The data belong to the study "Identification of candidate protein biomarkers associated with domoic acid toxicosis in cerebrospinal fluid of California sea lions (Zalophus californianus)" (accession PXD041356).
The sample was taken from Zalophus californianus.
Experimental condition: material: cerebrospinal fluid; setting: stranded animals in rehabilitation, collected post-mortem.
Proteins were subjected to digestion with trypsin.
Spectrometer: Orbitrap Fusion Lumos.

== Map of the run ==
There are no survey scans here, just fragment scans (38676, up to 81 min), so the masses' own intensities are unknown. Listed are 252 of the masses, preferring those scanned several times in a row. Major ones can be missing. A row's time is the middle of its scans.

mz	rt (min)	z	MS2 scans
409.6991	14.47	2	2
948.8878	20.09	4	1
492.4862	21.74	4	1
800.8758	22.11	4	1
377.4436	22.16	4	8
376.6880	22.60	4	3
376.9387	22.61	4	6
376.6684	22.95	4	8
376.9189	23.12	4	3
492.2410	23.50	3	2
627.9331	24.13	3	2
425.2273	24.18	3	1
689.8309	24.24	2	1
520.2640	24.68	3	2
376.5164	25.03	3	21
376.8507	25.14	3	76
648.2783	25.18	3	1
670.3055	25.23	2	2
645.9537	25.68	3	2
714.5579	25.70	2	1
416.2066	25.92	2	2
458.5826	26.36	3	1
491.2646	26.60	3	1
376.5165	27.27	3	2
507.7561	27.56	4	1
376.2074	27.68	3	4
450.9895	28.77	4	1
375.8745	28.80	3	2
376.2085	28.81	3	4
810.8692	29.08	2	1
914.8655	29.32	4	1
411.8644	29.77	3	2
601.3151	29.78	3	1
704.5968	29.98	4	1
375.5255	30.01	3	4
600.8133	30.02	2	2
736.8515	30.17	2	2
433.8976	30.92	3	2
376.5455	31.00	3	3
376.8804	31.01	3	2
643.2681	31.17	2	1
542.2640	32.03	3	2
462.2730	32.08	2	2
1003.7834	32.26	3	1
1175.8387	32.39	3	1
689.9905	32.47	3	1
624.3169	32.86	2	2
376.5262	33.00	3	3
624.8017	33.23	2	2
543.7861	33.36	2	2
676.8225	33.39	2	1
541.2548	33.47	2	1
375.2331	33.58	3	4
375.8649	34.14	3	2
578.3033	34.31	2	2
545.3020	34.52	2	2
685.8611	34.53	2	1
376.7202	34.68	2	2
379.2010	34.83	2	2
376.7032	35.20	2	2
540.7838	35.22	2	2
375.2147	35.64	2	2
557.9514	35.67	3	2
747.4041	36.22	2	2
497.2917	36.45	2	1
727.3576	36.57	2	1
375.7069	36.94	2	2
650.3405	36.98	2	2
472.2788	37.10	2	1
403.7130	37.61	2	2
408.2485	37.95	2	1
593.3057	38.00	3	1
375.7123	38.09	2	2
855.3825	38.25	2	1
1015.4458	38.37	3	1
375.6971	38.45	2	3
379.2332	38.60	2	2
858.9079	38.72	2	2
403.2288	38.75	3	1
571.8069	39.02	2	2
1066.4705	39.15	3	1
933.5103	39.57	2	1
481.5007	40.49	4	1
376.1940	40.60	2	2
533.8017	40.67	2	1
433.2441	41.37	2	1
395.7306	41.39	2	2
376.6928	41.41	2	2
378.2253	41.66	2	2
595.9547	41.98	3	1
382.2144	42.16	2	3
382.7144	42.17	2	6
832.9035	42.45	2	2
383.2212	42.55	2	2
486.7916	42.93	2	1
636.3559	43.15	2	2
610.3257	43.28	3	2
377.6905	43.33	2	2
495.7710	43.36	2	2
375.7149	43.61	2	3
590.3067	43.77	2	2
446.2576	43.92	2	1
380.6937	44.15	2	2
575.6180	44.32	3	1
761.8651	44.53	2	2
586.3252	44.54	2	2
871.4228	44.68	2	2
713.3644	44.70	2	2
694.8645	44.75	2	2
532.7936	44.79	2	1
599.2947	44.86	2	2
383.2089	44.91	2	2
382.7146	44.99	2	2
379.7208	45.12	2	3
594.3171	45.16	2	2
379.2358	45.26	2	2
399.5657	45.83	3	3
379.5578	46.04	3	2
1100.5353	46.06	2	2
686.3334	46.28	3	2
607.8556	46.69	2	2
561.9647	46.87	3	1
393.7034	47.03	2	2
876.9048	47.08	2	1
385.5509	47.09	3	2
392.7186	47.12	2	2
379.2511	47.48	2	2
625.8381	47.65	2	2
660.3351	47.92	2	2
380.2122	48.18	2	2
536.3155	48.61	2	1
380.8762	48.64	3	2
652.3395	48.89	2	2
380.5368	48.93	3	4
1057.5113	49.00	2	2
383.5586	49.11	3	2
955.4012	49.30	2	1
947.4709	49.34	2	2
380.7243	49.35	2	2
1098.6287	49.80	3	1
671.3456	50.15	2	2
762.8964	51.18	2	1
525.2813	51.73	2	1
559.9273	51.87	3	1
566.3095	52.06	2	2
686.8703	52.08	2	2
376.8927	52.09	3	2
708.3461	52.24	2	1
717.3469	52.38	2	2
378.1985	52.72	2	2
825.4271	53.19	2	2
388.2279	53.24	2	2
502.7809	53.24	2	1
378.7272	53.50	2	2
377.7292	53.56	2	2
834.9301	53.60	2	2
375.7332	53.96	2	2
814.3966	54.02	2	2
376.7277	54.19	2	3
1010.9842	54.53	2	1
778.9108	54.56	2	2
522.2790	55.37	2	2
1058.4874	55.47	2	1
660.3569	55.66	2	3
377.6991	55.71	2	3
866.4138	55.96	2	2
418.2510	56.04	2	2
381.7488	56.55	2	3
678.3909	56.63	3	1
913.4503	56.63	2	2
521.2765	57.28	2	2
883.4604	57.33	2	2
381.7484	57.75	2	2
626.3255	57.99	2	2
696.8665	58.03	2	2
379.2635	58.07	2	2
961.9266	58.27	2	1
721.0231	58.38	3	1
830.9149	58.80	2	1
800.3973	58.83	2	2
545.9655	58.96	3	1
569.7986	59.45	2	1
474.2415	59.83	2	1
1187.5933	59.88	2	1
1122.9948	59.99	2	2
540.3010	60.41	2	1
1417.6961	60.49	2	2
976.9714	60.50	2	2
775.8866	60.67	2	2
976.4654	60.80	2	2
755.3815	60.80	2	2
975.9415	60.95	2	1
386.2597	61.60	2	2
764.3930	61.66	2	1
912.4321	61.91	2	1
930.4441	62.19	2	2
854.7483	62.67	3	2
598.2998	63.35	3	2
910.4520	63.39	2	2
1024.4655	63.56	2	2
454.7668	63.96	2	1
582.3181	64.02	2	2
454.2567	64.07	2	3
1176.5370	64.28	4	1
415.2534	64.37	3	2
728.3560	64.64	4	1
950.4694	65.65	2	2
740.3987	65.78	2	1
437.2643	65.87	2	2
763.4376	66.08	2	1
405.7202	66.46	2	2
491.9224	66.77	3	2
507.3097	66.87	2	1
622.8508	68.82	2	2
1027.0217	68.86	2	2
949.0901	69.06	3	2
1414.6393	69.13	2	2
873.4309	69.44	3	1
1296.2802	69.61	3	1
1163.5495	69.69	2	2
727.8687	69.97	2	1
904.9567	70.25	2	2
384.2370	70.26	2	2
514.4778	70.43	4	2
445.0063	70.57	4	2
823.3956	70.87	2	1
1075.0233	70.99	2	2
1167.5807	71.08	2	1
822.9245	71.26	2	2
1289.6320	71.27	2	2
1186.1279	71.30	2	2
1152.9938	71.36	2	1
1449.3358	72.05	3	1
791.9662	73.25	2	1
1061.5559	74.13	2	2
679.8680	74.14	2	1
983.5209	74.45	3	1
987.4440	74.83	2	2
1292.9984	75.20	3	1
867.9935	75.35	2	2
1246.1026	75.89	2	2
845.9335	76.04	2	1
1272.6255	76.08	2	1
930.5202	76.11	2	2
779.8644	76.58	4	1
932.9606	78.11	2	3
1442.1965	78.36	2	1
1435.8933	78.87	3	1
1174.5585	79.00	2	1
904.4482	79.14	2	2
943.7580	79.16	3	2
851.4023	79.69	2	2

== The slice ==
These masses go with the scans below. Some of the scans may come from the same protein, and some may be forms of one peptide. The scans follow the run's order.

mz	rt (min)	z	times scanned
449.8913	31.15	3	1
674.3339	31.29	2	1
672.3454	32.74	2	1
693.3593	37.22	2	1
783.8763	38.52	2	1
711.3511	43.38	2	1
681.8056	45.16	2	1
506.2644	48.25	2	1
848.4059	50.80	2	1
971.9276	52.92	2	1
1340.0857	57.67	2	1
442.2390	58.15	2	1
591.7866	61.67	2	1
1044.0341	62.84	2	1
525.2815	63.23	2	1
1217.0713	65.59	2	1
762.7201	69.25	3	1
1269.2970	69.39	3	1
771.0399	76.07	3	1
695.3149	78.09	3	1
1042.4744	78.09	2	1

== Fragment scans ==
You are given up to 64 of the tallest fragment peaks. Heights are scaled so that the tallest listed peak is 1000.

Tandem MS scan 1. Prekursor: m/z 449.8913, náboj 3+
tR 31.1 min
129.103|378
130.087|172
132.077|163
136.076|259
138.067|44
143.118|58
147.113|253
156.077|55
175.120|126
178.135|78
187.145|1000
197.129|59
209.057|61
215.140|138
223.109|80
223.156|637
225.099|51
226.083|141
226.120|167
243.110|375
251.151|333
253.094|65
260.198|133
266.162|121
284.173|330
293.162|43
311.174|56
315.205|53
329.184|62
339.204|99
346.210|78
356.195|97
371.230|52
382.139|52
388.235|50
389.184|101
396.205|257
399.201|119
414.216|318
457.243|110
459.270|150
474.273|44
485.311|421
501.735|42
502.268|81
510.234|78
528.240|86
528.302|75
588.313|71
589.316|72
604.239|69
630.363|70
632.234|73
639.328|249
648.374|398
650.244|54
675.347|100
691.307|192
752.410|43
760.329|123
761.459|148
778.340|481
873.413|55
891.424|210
Best candidate: TLNQISYEDHK, probability 0.99
Fragment matches:
187.15: a(2)
778.34: y(6)
129.10: y(1)-H2O
284.17: y(2)
136.08: immonium Y
147.11: y(1)
891.42: y(7)
691.31: y(5)
130.09: y(1)-NH3
215.14: b(2)
760.33: y(6)-H2O
266.16: y(2)-H2O
399.20: y(3)
457.24: b(4)
356.20: int(LNQ)
528.24: y(4)
510.23: y(4)-H2O
329.18: b(3)
197.13: b(2)-H2O
311.17: b(3)-H2O
873.41: y(7)-H2O
382.14: int(EDH)
501.74: y(8)-NH3++

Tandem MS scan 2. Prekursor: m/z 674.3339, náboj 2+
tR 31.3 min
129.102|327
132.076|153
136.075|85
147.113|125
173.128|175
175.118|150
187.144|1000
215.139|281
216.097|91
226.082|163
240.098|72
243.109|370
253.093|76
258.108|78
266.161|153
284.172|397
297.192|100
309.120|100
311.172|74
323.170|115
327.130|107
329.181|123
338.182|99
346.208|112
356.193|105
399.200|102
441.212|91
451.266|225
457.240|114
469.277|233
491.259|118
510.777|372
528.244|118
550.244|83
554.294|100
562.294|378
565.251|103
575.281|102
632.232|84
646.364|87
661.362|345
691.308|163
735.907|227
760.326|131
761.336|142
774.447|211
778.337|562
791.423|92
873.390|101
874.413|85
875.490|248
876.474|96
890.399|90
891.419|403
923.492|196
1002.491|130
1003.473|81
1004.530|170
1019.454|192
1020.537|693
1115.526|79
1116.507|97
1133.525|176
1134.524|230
The same neutral mass as scan 1, at another charge and at about the same time. Recurring here: scan 1's b(4), y(1), y(2), y(3), y(4), y(5), y(6) and y(7).
Best candidate: TLNQISYEDHK, probability 0.99
Fragment matches:
187.14: a(2)
778.34: y(6)
891.42: y(7)
284.17: y(2)
129.10: y(1)-H2O
215.14: b(2)
469.28: int(LNQI)
1134.52: y(9) iso1
1133.53: y(9)
691.31: y(5)
266.16: y(2)-H2O
760.33: y(6)-H2O
147.11: y(1)
329.18: b(3)
528.24: y(4)
457.24: b(4)
356.19: int(LNQ)
399.20: y(3)
1116.51: y(9)-NH3
136.08: immonium Y
311.17: b(3)-H2O

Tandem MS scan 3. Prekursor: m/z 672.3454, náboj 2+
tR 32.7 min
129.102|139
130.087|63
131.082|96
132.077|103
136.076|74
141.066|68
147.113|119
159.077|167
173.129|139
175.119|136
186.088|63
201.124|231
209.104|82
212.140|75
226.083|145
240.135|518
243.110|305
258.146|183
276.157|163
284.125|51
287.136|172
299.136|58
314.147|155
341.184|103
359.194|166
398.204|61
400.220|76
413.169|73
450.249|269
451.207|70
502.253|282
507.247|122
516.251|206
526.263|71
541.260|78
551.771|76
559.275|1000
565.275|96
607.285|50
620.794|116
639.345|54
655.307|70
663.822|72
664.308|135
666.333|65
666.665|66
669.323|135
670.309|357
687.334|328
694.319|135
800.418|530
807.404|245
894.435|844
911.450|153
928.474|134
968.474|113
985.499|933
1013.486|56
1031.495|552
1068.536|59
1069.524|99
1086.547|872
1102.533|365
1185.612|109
Best candidate: GTVTGQLQGPEEK, probability 0.99
Fragment matches:
559.28: y(5)
985.50: y(9)
1086.55: y(10)
800.42: y(7)
240.14: b(3)-H2O
670.31: y(6)-NH3
687.33: y(6)
502.25: y(4)
201.12: int(TV)
258.15: b(3)
287.14: int(TGQ)
159.08: b(2)
359.19: b(4)
276.16: y(2)
911.45: y(8)-NH3
129.10: y(1)-H2O
173.13: int(TV-CO)
669.32: y(6)-H2O
928.47: y(8)
147.11: y(1)
968.47: y(9)-NH3
1185.61: y(11)
341.18: b(4)-H2O
1069.52: y(10)-NH3
131.08: a(2)
541.26: y(5)-H2O
400.22: int(TGQL)
413.17: int(GPEE)
526.26: b(6)-H2O
141.07: b(2)-H2O
130.09: y(1)-NH3
186.09: int(GQ)
398.20: b(5)-H2O
1068.54: b(11)
639.35: b(7)-H2O
284.13: int(GPE)
Probably mixed in: NQAHSLEDFQR (2+), giving y(1) 175.12, b(2) 243.11, b(3) 314.15, y(3) 450.25, b(4) 451.21, y(4) 565.28, y(5) 694.32, y(6) 807.40, y(7) 894.44, y(8) 1031.50, y(9) 1102.53

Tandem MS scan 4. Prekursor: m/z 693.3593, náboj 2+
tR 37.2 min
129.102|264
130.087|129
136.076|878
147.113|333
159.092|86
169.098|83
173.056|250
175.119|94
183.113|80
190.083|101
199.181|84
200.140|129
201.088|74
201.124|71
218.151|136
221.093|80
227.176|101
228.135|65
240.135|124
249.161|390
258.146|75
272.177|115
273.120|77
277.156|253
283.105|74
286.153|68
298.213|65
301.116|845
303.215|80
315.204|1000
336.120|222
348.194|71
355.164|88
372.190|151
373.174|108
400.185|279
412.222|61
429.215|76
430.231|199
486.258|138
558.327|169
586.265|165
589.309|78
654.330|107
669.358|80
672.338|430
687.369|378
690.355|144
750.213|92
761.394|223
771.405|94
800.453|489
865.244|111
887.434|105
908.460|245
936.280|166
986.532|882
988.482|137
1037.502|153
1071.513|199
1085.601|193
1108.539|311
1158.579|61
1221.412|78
Best candidate: GDQVWIEKDPAK, probability 0.99
Fragment matches:
315.20: y(3)
986.53: y(8)
301.12: b(3)
800.45: y(7)
687.37: y(6)
147.11: y(1)
400.19: b(4)
129.10: y(1)-H2O
173.06: b(2)
430.23: y(4)
1071.51: b(9)
1085.60: y(9)
558.33: y(5)
586.27: b(5)
372.19: a(4)
486.26: int(IEKD)
218.15: y(2)
130.09: y(1)-NH3
200.14: y(2)-H2O
240.14: int(EK-H2O)
373.17: int(EKD)
355.16: int(EKD-H2O)
159.09: immonium W
169.10: int(PA)
669.36: y(6)-H2O
273.12: a(3)
429.22: int(WIE)
258.15: int(EK)
283.11: b(3)-H2O
201.12: y(2)-NH3
286.15: int(VW)
228.14: int(QV)
412.22: y(4)-H2O
Probably mixed in: YLAEFATGNDRK (2+), giving b(2) 277.16, y(2) 303.22, b(3) 348.19, y(5) 589.31, y(6) 690.36, y(7) 761.39, y(8) 908.46, y(9) 1037.50, y(10) 1108.54

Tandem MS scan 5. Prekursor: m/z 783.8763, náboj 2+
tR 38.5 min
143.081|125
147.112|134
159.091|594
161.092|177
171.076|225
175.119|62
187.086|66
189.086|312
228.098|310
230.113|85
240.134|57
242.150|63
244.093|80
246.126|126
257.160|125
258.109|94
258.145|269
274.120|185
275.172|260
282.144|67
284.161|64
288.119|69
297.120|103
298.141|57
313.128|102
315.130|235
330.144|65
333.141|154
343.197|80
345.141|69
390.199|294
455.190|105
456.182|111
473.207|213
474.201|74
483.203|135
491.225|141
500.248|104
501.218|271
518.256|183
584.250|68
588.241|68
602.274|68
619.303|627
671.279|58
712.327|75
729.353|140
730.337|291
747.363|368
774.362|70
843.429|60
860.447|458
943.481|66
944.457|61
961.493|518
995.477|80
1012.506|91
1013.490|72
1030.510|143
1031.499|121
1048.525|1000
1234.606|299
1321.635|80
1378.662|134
Best candidate: STGSWSTLQTQDQK, probability 0.99
Fragment matches:
1048.53: y(9)
619.30: y(5)
159.09: immonium W
961.49: y(8)
860.45: y(7)
747.36: y(6)
189.09: b(2)
228.10: b(3)-H2O
1234.61: y(10)
390.20: y(3)
730.34: y(6)-NH3
258.15: y(2)-NH3
275.17: y(2)
315.13: b(4)-H2O
171.08: b(2)-H2O
274.12: int(SW)
518.26: y(4)
161.09: a(2)
333.14: b(4)
1030.51: y(9)-H2O
729.35: y(6)-H2O
1378.66: y(12)
147.11: y(1)
246.13: int(SW-CO)
257.16: y(2)-H2O
500.25: y(4)-H2O
230.11: int(QT)
1321.64: y(11)
343.20: int(TLQ)
244.09: int(QD)
345.14: int(TQD)
602.27: y(5)-NH3
588.24: b(6)-H2O
943.48: y(8)-H2O
242.15: int(LQ)
843.43: y(7)-NH3

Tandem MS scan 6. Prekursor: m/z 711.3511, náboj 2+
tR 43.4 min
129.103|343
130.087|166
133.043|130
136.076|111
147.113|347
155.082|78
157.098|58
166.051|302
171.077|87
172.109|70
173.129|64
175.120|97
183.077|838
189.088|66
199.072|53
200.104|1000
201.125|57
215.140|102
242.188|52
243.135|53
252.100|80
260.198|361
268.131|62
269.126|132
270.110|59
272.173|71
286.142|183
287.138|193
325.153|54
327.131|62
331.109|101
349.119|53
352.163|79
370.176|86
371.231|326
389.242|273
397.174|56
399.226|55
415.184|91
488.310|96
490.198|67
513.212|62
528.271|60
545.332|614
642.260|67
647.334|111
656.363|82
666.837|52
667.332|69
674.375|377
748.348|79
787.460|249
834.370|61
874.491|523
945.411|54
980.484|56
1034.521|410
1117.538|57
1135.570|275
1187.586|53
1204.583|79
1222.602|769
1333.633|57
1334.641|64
Best candidate: AQSTC(cam)SLEGVEIK, probability 0.99
Fragment matches:
200.10: b(2)
183.08: b(2)-NH3
1222.60: y(11)
545.33: y(5)
874.49: y(8)
1034.52: y(9)
674.38: y(6)
260.20: y(2)
147.11: y(1)
129.10: y(1)-H2O
371.23: y(3)-H2O
1135.57: y(10)
389.24: y(3)
787.46: y(7)
287.14: b(3)
286.14: int(EGV)
130.09: y(1)-NH3
269.13: b(3)-H2O
133.04: immonium C(cam)
215.14: int(LE-CO)
331.11: int(STC(cam)-H2O)
488.31: y(4)
415.18: int(EGVE)
171.08: int(ST-H2O)
370.18: b(4)-H2O
656.36: y(6)-H2O
1204.58: y(11)-H2O
172.11: a(2)
667.33: y(12)-H2O++ iso1
490.20: int(C(cam)SLE)
189.09: int(ST)
173.13: int(SL-CO)
1334.64: y(12)-NH3 iso1
268.13: int(EGV-H2O)
270.11: b(3)-NH3
157.10: int(GV)
201.13: int(SL)
1333.63: y(12)-NH3
399.23: int(LEGV)
243.14: int(LE)
349.12: int(STC(cam))
242.19: y(2)-H2O
666.84: y(12)-H2O++

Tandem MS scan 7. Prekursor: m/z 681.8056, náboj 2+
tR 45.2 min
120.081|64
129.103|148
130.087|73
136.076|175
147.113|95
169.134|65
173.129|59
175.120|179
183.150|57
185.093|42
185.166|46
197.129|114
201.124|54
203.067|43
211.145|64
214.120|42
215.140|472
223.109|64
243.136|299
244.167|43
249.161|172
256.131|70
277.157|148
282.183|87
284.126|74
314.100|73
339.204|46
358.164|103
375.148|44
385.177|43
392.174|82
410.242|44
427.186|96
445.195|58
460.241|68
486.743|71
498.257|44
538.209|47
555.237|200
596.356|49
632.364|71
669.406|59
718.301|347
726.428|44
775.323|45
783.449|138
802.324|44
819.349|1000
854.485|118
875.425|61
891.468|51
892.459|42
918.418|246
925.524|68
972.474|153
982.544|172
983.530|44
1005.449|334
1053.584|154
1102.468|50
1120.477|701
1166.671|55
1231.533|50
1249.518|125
Best candidate: LEDSVTYYCNR, probability 0.99
Fragment matches:
819.35: y(6)
1120.48: y(9)
215.14: a(2)
718.30: y(5)
1005.45: y(8)
243.14: b(2)
918.42: y(7)
555.24: y(4)
175.12: y(1)
136.08: immonium Y
1249.52: y(10)
358.16: b(3)
427.19: b(4)-H2O
392.17: y(3)
173.13: int(VT-CO)
445.20: b(4)
201.12: int(VT)
1102.47: y(9)-H2O
538.21: y(4)-NH3
802.32: y(6)-NH3
375.15: y(3)-NH3
203.07: int(DS)

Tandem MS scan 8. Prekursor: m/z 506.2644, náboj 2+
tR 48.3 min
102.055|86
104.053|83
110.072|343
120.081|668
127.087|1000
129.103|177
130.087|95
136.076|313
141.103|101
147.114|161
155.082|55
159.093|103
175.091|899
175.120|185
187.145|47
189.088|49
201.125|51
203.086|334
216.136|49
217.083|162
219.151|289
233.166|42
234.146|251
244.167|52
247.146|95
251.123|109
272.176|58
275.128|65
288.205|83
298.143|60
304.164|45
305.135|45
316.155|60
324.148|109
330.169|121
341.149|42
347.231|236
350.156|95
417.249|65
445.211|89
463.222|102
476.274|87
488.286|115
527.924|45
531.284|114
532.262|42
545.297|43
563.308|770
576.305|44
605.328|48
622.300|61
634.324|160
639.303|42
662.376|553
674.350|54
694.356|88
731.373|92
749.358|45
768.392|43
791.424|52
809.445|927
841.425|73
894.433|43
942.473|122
Best candidate: AMFVSELSK, probability 0.99
Fragment matches:
809.45: y(7)
175.09: a(2)
563.31: y(5)
120.08: immonium F
662.38: y(6)
203.09: b(2)
219.15: int(FV-CO)
234.15: y(2)
347.23: y(3)
129.10: y(1)-H2O
217.08: int(SE)
147.11: y(1)
330.17: int(SEL)
463.22: int(FVSE)
130.09: y(1)-NH3
350.16: b(3)
247.15: int(FV)
476.27: y(4)
102.06: immonium E
104.05: immonium M
316.16: int(VSE)
298.14: int(VSE-H2O)
201.13: int(LS)
216.14: y(2)-H2O
189.09: int(SE-CO)
545.30: y(5)-H2O

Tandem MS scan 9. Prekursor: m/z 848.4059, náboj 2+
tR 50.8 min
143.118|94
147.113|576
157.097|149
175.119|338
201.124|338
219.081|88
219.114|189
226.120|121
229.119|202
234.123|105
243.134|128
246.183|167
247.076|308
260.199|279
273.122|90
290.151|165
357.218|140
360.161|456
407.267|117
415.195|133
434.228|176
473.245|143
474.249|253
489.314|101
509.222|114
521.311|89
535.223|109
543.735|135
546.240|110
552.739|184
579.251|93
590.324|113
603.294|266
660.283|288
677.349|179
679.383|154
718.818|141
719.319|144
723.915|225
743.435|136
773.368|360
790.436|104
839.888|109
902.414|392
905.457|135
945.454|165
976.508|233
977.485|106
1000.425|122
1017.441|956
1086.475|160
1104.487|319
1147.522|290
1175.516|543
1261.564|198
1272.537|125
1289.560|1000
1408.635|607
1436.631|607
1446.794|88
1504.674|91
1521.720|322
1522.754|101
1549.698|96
Best candidate: REEMNLEDSANFIK, probability 0.99
Fragment matches:
1289.56: b(11)
1017.44: b(8)
1408.64: a(12)
1436.63: b(12)
147.11: y(1)
1175.52: b(10)
902.41: b(7)
773.37: b(6)
1521.72: y(13)-H2O
1104.49: b(9)
1147.52: a(10)
660.28: b(5)
260.20: y(2)
1261.56: a(11)
552.74: b(9)++
1086.48: b(9)-H2O
679.38: y(6)
719.32: b(12)++ iso1
718.82: b(12)++
543.74: b(9)-H2O++
905.46: y(8)-H2O
415.20: b(3)
243.13: int(LE)
1272.54: b(11)-NH3
1000.43: b(8)-NH3
407.27: y(3)
509.22: b(8)++
546.24: b(4)
839.89: parent-NH3++
1549.70: b(13)
579.25: b(10)-H2O++
273.12: int(SAN)
521.31: y(4)

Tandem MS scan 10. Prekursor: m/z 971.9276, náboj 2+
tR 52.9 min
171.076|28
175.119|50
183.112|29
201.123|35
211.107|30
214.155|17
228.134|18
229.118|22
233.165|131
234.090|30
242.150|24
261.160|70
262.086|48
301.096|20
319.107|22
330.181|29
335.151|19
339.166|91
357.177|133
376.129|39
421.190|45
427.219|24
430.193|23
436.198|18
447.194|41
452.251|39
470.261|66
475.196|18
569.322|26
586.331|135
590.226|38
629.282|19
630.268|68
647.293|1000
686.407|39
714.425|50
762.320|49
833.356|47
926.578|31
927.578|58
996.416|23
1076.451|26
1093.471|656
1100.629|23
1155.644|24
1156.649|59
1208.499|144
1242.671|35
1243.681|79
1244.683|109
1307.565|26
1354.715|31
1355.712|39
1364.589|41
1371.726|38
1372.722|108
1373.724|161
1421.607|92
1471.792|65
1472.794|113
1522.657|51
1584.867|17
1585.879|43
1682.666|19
Best candidate: FLC(cam)TGGVDPYADPNTC(cam)R, probability 0.99
Fragment matches:
647.29: y(5)
1093.47: y(9)
1208.50: y(10)
233.17: a(2)
1421.61: y(13)
261.16: b(2)
630.27: y(5)-NH3
1522.66: y(14)
175.12: y(1)
762.32: y(6)
262.09: int(C(cam)T)
833.36: y(7)
421.19: b(3)
1364.59: y(12)
376.13: int(NTC(cam))
234.09: int(C(cam)T-CO)
1307.57: y(11)
1076.45: y(9)-NH3
996.42: y(8)
319.11: int(C(cam)TG)
301.10: int(C(cam)TG-H2O)
335.15: y(2)
629.28: y(5)-H2O
436.20: y(3)

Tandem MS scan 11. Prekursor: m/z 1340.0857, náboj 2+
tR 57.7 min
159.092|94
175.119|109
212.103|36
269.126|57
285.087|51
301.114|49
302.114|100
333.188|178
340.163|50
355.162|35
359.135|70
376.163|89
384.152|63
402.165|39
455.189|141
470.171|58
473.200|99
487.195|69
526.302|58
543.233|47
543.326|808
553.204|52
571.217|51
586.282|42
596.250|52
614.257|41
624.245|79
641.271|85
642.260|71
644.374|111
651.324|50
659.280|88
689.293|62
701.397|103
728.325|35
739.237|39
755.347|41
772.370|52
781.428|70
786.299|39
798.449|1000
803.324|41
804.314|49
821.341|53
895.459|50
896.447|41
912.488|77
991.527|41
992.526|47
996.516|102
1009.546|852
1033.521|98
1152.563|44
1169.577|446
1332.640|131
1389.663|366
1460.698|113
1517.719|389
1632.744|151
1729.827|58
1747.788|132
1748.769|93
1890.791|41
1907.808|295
Best candidate: WDGQTAIC(cam)DDGAGYC(cam)PNPGTPIGTR, probability 0.99
Fragment matches:
798.45: y(8)
1009.55: y(10)
543.33: y(5)
1169.58: y(11)
1517.72: y(15)
1389.66: y(13)
1907.81: y(18)
333.19: y(3)
1632.74: y(16)
1747.79: y(17)
1332.64: y(12)
1460.70: y(14)
644.37: y(6)
175.12: y(1)
701.40: y(7)
302.11: b(2)
159.09: immonium W
659.28: b(6)
641.27: b(6)-H2O
912.49: y(9)
642.26: b(6)-NH3
359.14: b(3)
781.43: y(8)-NH3
487.20: b(4)
526.30: y(5)-NH3
470.17: b(4)-NH3
269.13: int(NPG)
772.37: b(7)
571.22: b(5)-NH3
895.46: y(9)-NH3
301.11: int(DGQ)
992.53: y(10)-NH3
991.53: y(10)-H2O
1890.79: y(18)-NH3
402.17: int(DGQT)
212.10: int(PN)

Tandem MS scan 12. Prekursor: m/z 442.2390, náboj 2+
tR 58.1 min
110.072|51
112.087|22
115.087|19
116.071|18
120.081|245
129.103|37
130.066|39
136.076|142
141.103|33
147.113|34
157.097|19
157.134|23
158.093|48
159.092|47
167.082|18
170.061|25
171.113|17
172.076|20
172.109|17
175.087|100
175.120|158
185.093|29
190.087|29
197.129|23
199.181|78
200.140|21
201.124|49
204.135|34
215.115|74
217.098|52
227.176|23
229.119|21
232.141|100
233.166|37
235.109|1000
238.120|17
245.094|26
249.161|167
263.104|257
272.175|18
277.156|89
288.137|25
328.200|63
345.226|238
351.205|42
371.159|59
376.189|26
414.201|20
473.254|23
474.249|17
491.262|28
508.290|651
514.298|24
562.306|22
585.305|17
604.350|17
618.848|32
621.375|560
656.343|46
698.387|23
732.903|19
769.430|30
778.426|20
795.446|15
Best candidate: DFLYIGR, probability 0.99
Fragment matches:
235.11: a(2)
508.29: y(4)
621.38: y(5)
263.10: b(2)
120.08: immonium F
345.23: y(3)
249.16: int(LY-CO)
175.12: y(1)
136.08: immonium Y
232.14: y(2)
277.16: int(LY)
215.12: y(2)-NH3
328.20: y(3)-NH3
158.09: y(1)-NH3
491.26: y(4)-NH3
245.09: b(2)-H2O
376.19: b(3)
112.09: immonium R-NH3
604.35: y(5)-NH3
171.11: int(IG)
Probably mixed in: ILASFFGK (2+), giving y(1) 147.11, y(2) 204.14, b(2) 227.18, y(3) 351.21, y(5) 585.31, y(6) 656.34, y(7) 769.43

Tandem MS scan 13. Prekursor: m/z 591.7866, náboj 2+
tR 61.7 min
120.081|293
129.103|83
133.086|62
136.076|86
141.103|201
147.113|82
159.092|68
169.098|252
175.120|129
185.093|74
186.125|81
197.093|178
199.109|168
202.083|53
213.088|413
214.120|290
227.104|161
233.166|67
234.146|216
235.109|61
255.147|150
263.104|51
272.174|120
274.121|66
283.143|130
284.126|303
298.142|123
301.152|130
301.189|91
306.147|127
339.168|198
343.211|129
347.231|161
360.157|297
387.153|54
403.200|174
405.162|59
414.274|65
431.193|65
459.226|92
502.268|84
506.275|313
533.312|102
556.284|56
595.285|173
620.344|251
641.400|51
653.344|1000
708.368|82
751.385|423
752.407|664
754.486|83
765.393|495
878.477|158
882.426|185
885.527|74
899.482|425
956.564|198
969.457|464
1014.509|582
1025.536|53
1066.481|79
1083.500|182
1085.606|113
Best candidate: VNSMMSWLSK, probability 0.99
Fragment matches:
969.46: y(8)
751.39: y(6)
284.13: b(3)-NH3
214.12: b(2)
620.34: y(5)
234.15: y(2)
882.43: y(7)
1083.50: y(9)
197.09: b(2)-NH3
347.23: y(3)
301.15: b(3)
283.14: b(3)-H2O
533.31: y(4)
129.10: y(1)-H2O
147.11: y(1)
186.13: a(2)
1066.48: y(9)-NH3
159.09: immonium W
405.16: int(MSW)
387.15: int(MSW-H2O)
Probably mixed in: APDFVFYAPR (2+), giving b(2) 169.10, y(1) 175.12, y(2) 272.17, y(3) 343.21, b(4) 431.19, y(4) 506.28, y(5) 653.34, y(7) 899.48, y(8) 1014.51

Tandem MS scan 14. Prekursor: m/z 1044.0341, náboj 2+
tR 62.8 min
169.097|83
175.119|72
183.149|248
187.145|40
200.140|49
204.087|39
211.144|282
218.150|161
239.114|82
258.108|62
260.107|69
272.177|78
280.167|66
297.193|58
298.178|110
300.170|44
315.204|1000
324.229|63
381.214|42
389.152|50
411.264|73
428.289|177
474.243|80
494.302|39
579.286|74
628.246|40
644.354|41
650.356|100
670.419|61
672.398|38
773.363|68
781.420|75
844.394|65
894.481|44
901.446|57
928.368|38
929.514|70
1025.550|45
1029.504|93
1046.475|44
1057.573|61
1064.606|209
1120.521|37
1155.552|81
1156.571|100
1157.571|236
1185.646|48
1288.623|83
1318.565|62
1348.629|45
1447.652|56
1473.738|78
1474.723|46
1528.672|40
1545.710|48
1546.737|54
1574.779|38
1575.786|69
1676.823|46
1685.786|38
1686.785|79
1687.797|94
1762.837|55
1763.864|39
Best candidate: LPLSTTC(cam)QQQMQELLPAK selected as M+1, probability 0.90
Fragment matches:
315.20: y(3)
211.14: b(2)
183.15: a(2)
1157.57: b(10)
428.29: y(4)
218.15: y(2)
298.18: y(3)-NH3
1029.50: b(9)
1288.62: b(11)
169.10: int(PA)
1473.74: y(12)
411.26: b(4)
929.51: y(8)
1575.79: y(13) iso1
260.11: int(QM)
324.23: b(3)
258.11: int(QE)
670.42: y(6)
1057.57: y(9)
297.19: y(3)-H2O
901.45: b(8)
1762.84: y(15)
389.15: int(MQE)
200.14: y(2)-H2O
1185.65: y(10)
1545.71: b(13)
1528.67: b(13)-NH3
494.30: b(5)-H2O
1574.78: y(13)

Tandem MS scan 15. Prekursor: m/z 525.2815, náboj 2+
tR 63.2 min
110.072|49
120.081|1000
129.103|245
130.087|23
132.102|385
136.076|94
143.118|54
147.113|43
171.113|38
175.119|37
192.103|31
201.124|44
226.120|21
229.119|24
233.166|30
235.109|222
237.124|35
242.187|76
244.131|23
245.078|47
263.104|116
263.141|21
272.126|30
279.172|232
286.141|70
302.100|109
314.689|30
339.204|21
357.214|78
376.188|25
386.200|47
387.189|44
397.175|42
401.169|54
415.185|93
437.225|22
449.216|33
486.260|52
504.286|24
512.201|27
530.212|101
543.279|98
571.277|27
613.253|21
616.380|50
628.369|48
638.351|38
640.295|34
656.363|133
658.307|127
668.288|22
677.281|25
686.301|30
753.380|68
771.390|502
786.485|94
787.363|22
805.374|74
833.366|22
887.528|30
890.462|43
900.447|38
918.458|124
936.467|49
Best candidate: LKDEGLDFL, probability 0.99
Fragment matches:
120.08: immonium F
771.39: b(7)
132.10: y(1)
279.17: y(2)
235.11: int(DF-CO)
656.36: b(6)
918.46: b(8)
263.10: int(DF)
302.10: int(DEG)
543.28: b(5)
415.19: int(DEGL)
357.21: b(3)
242.19: b(2)
286.14: int(GLD)
753.38: b(7)-H2O
143.12: int(GL-CO)
486.26: b(4)
936.47: y(8)
628.37: a(6)
386.20: b(7)++
245.08: int(DE)
201.12: int(LD-CO)
890.46: a(8)
900.45: b(8)-H2O
171.11: int(GL)
638.35: b(6)-H2O
376.19: y(3)-H2O
229.12: int(LD)
244.13: int(KD)
263.14: b(5)-H2O++
339.20: b(3)-H2O

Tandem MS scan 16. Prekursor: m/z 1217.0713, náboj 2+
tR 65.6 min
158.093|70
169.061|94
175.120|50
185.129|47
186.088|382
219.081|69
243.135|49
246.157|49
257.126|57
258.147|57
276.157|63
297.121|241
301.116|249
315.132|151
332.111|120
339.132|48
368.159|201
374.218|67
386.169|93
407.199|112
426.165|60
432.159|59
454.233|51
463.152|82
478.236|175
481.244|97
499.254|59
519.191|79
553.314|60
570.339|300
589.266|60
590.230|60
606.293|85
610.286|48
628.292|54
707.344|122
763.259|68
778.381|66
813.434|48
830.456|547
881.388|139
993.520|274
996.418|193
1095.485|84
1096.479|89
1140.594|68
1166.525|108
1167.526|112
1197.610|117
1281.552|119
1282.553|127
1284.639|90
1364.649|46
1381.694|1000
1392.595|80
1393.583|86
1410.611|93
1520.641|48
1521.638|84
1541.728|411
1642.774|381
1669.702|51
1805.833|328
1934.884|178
Best candidate: EGQALEYTC(cam)PSGFYPYPVQAR, probability 0.99
Fragment matches:
1381.69: y(12)
830.46: y(7)
1541.73: y(13)
186.09: int(GQ)
1642.77: y(14)
1805.83: y(15)
570.34: y(5)
993.52: y(8)
297.12: b(3)-H2O
368.16: b(4)-H2O
1934.88: y(16)
315.13: b(3)
1197.61: y(10)
481.24: b(5)-H2O
169.06: b(2)-H2O
386.17: b(4)
1284.64: y(11)
158.09: y(1)-NH3
1140.59: y(9)
374.22: y(3)
553.31: y(5)-NH3
499.25: b(5)
257.13: int(GQA)
628.29: b(6)
175.12: y(1)
246.16: y(2)
243.14: int(LE)
813.43: y(7)-NH3
610.29: b(6)-H2O
185.13: int(AL)

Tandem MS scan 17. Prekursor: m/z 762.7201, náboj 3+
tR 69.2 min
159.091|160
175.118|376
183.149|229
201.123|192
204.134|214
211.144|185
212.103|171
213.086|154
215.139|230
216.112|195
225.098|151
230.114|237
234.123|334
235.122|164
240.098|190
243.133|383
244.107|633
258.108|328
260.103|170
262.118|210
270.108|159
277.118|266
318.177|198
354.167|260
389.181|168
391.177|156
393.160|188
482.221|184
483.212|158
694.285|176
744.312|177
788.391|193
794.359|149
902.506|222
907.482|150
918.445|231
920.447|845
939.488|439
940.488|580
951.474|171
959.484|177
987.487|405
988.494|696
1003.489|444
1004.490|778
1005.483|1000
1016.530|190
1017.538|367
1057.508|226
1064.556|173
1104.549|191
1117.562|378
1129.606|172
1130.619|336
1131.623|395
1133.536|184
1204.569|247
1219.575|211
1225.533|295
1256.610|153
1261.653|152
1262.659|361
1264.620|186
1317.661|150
Best candidate: QELEIQEVLFHPDYNINGK, probability 0.90
Fragment matches:
920.45: y(8)
258.11: b(2)
354.17: b(3)-NH3
1204.57: y(10)
230.11: a(2)
1057.51: y(9)
204.13: y(2)
318.18: y(3)
240.10: b(2)-H2O
482.22: b(4)-H2O
1064.56: b(9)-H2O
951.47: b(8)-H2O
483.21: b(4)-NH3
1317.66: y(11)

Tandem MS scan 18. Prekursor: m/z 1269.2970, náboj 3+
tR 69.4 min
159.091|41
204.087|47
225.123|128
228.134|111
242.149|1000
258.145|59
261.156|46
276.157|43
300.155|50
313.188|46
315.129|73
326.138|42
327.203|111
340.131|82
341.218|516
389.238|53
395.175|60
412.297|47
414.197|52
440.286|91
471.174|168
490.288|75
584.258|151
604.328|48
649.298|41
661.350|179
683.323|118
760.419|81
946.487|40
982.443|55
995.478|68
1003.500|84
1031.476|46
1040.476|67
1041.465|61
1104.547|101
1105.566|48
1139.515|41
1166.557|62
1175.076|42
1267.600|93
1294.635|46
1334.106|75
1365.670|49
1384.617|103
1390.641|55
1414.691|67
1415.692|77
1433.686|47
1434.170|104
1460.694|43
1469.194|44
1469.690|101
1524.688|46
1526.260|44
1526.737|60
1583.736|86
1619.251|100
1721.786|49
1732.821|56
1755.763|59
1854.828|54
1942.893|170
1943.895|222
Best candidate: no peptide assigned
Several fragments fit a peptide of similar m/z: LQVVQADIASIDSDAVVHPTNTDFYTGGEVGNTLEK (3+), giving b(2) 242.15, y(2) 276.16, b(3) 341.22, y(3) 389.24, b(4) 440.29, y(4) 490.29, y(5) 604.33, y(6) 661.35, y(7) 760.42, y(9) 946.49, y(10) 1003.50, y(11) 1104.55, y(13) 1414.69, y(18) 1942.89

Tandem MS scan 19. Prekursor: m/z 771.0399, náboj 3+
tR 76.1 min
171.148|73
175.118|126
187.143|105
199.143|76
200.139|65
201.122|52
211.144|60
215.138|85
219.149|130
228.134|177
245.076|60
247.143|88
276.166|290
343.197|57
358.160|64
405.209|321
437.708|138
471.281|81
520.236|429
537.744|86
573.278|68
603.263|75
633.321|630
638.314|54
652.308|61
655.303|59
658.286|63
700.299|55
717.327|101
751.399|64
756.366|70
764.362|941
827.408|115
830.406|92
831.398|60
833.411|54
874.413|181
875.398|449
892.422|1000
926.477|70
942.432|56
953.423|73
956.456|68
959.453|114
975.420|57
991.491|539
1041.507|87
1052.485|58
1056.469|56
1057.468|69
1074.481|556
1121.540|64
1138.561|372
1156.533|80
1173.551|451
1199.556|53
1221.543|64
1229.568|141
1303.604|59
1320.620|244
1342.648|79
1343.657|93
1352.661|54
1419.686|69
Best candidate: VKDMENLEDVFVQMLDETR, probability 0.99
Fragment matches:
892.42: y(7)
764.36: y(6)
633.32: y(5)
1074.48: b(9)
991.49: y(8)
1173.55: b(10)
875.40: y(7)-NH3
520.24: y(4)
1138.56: y(9)
405.21: y(3)
276.17: y(2)
1320.62: b(11)
874.41: y(7)-H2O
228.13: int(NL)
437.71: y(7)-H2O++
219.15: int(VF-CO)
175.12: y(1)
959.45: b(8)
717.33: b(6)
830.41: b(7)
247.14: int(VF)
537.74: b(9)++
1156.53: b(10)-NH3
1419.69: b(12)
1057.47: b(9)-H2O iso1
200.14: int(NL-CO)
1121.54: y(9)-NH3
358.16: int(LED)
245.08: int(ED)
211.14: b(2)-NH3
1303.60: b(11)-NH3
343.20: b(3)
942.43: b(8)-NH3
1056.47: b(9)-H2O
700.30: b(6)-NH3
1352.66: y(11)

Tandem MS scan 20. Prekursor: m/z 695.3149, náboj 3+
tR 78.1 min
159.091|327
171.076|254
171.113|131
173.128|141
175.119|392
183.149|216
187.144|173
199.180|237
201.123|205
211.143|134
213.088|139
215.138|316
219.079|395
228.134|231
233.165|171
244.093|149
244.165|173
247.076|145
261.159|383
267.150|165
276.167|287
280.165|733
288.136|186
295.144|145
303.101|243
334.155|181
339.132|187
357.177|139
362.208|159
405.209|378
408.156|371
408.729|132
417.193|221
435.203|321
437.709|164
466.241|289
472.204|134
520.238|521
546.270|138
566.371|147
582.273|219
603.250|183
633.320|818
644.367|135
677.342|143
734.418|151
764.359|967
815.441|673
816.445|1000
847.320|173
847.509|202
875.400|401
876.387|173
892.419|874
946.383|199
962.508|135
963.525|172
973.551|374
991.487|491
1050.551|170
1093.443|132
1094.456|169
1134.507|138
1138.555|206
Against scan 19, this peptide measures about 227.18 Da lighter. Recurring here: that scan's y(2), y(3), y(4), y(5), y(6), y(7), y(8) and y(9). Shifted by that mass: scan 19's b(9) to 847.32 (b(7) here), b(10) to 946.38 (b(8) here), b(11) to 1093.44 (b(9) here).
Best candidate: DMENLEDVFVQMLDETR, probability 0.99
Fragment matches:
764.36: y(6)
892.42: y(7)
633.32: y(5)
520.24: y(4)
991.49: y(8)
875.40: y(7)-NH3
219.08: a(2)
175.12: y(1)
405.21: y(3)
276.17: y(2)
1138.56: y(9)
946.38: b(8)
603.25: b(5)
847.32: b(7)
437.71: y(7)-H2O++
247.08: b(2)
357.18: int(ENL)
472.20: int(NLED)
1093.44: b(9)

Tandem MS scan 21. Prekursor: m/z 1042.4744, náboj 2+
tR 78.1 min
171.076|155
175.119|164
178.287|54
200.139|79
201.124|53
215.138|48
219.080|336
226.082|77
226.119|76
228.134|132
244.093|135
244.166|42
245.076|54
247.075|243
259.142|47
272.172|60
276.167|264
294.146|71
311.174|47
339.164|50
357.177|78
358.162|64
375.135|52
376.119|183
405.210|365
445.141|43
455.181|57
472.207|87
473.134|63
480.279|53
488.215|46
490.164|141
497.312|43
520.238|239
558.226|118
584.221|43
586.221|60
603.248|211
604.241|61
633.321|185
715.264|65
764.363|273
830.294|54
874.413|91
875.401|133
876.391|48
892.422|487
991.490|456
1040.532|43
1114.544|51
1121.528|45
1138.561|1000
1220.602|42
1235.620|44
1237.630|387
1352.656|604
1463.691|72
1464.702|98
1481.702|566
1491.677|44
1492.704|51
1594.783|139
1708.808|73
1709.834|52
Same neutral mass as scan 20, in a different charge state and at about the same time. The peaks in common include that scan's y(2), y(3), y(4), y(5), y(6), y(7), y(8) and y(9).
Best candidate: DMENLEDVFVQMLDETR, probability 0.99
Fragment matches:
1138.56: y(9)
1352.66: y(11)
1481.70: y(12)
892.42: y(7)
991.49: y(8)
1237.63: y(10)
405.21: y(3)
219.08: a(2)
764.36: y(6)
276.17: y(2)
247.08: b(2)
520.24: y(4)
603.25: b(5)
633.32: y(5)
376.12: b(3)
175.12: y(1)
490.16: b(4)
1594.78: y(13)
244.09: int(EN)
875.40: y(7)-NH3
228.13: int(NL)
1464.70: y(12)-H2O iso1
874.41: y(7)-H2O
472.21: int(NLED)
200.14: int(NL-CO)
357.18: int(ENL)
226.08: int(EN-H2O)
1463.69: y(12)-H2O
715.26: b(6)-NH3
358.16: int(LED)
473.13: b(4)-NH3
586.22: b(5)-NH3
245.08: int(ED)
830.29: b(7)-NH3
375.14: int(MEN)
259.14: y(2)-NH3
488.22: int(MENL)
1121.53: y(9)-NH3
1220.60: y(10)-NH3

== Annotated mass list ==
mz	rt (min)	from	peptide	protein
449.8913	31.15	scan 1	TLNQISYEDHK	CFB
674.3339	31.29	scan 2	TLNQISYEDHK	CFB
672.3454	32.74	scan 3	GTVTGQLQGPEEK	ACYP2
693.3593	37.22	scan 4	GDQVWIEKDPAK	C1QA
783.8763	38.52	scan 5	STGSWSTLQTQDQK	CFB
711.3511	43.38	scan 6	AQSTC(cam)SLEGVEIK	CFB
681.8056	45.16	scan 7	LEDSVTYYCNR	CFB
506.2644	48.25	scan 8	AMFVSELSK	CFB
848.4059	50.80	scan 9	REEMNLEDSANFIK	ATP2A2
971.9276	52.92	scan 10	FLC(cam)TGGVDPYADPNTC(cam)R	CFB
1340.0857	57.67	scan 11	WDGQTAIC(cam)DDGAGYC(cam)PNPGTPIGTR	CFB
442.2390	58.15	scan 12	DFLYIGR	CFB
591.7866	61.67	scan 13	VNSMMSWLSK	ACYP2
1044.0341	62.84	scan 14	LPLSTTC(cam)QQQMQELLPAK selected as M+1	CFB
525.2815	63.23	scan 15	LKDEGLDFL	CFB
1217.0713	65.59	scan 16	EGQALEYTC(cam)PSGFYPYPVQAR	CFB
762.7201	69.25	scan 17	QELEIQEVLFHPDYNINGK	CFB
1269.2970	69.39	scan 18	unknown	-
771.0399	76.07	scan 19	VKDMENLEDVFVQMLDETR	CFB
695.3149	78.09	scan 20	DMENLEDVFVQMLDETR	CFB
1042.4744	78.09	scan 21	DMENLEDVFVQMLDETR	CFB

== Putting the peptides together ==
- Scans 1, 2, 5, 6, 7, 8, 10, 11, 12, 14, 15, 16, 17, 19, 20 and 21: 14 peptides of Complement factor B (CFB, A0A6J2DV32). These scans cover residues 33-45, 54-74, 78-91, 151-175, 183-193, 338-348, 407-413, 455-473, 546-564, 609-626, 630-638, 684-700 and 760-768 of its 768 residues.
- Scans 3 and 13: 2 peptides of Acylphosphatase (ACYP2, A0A6J2FG59). These scans cover residues 74-96 of its 127 residues.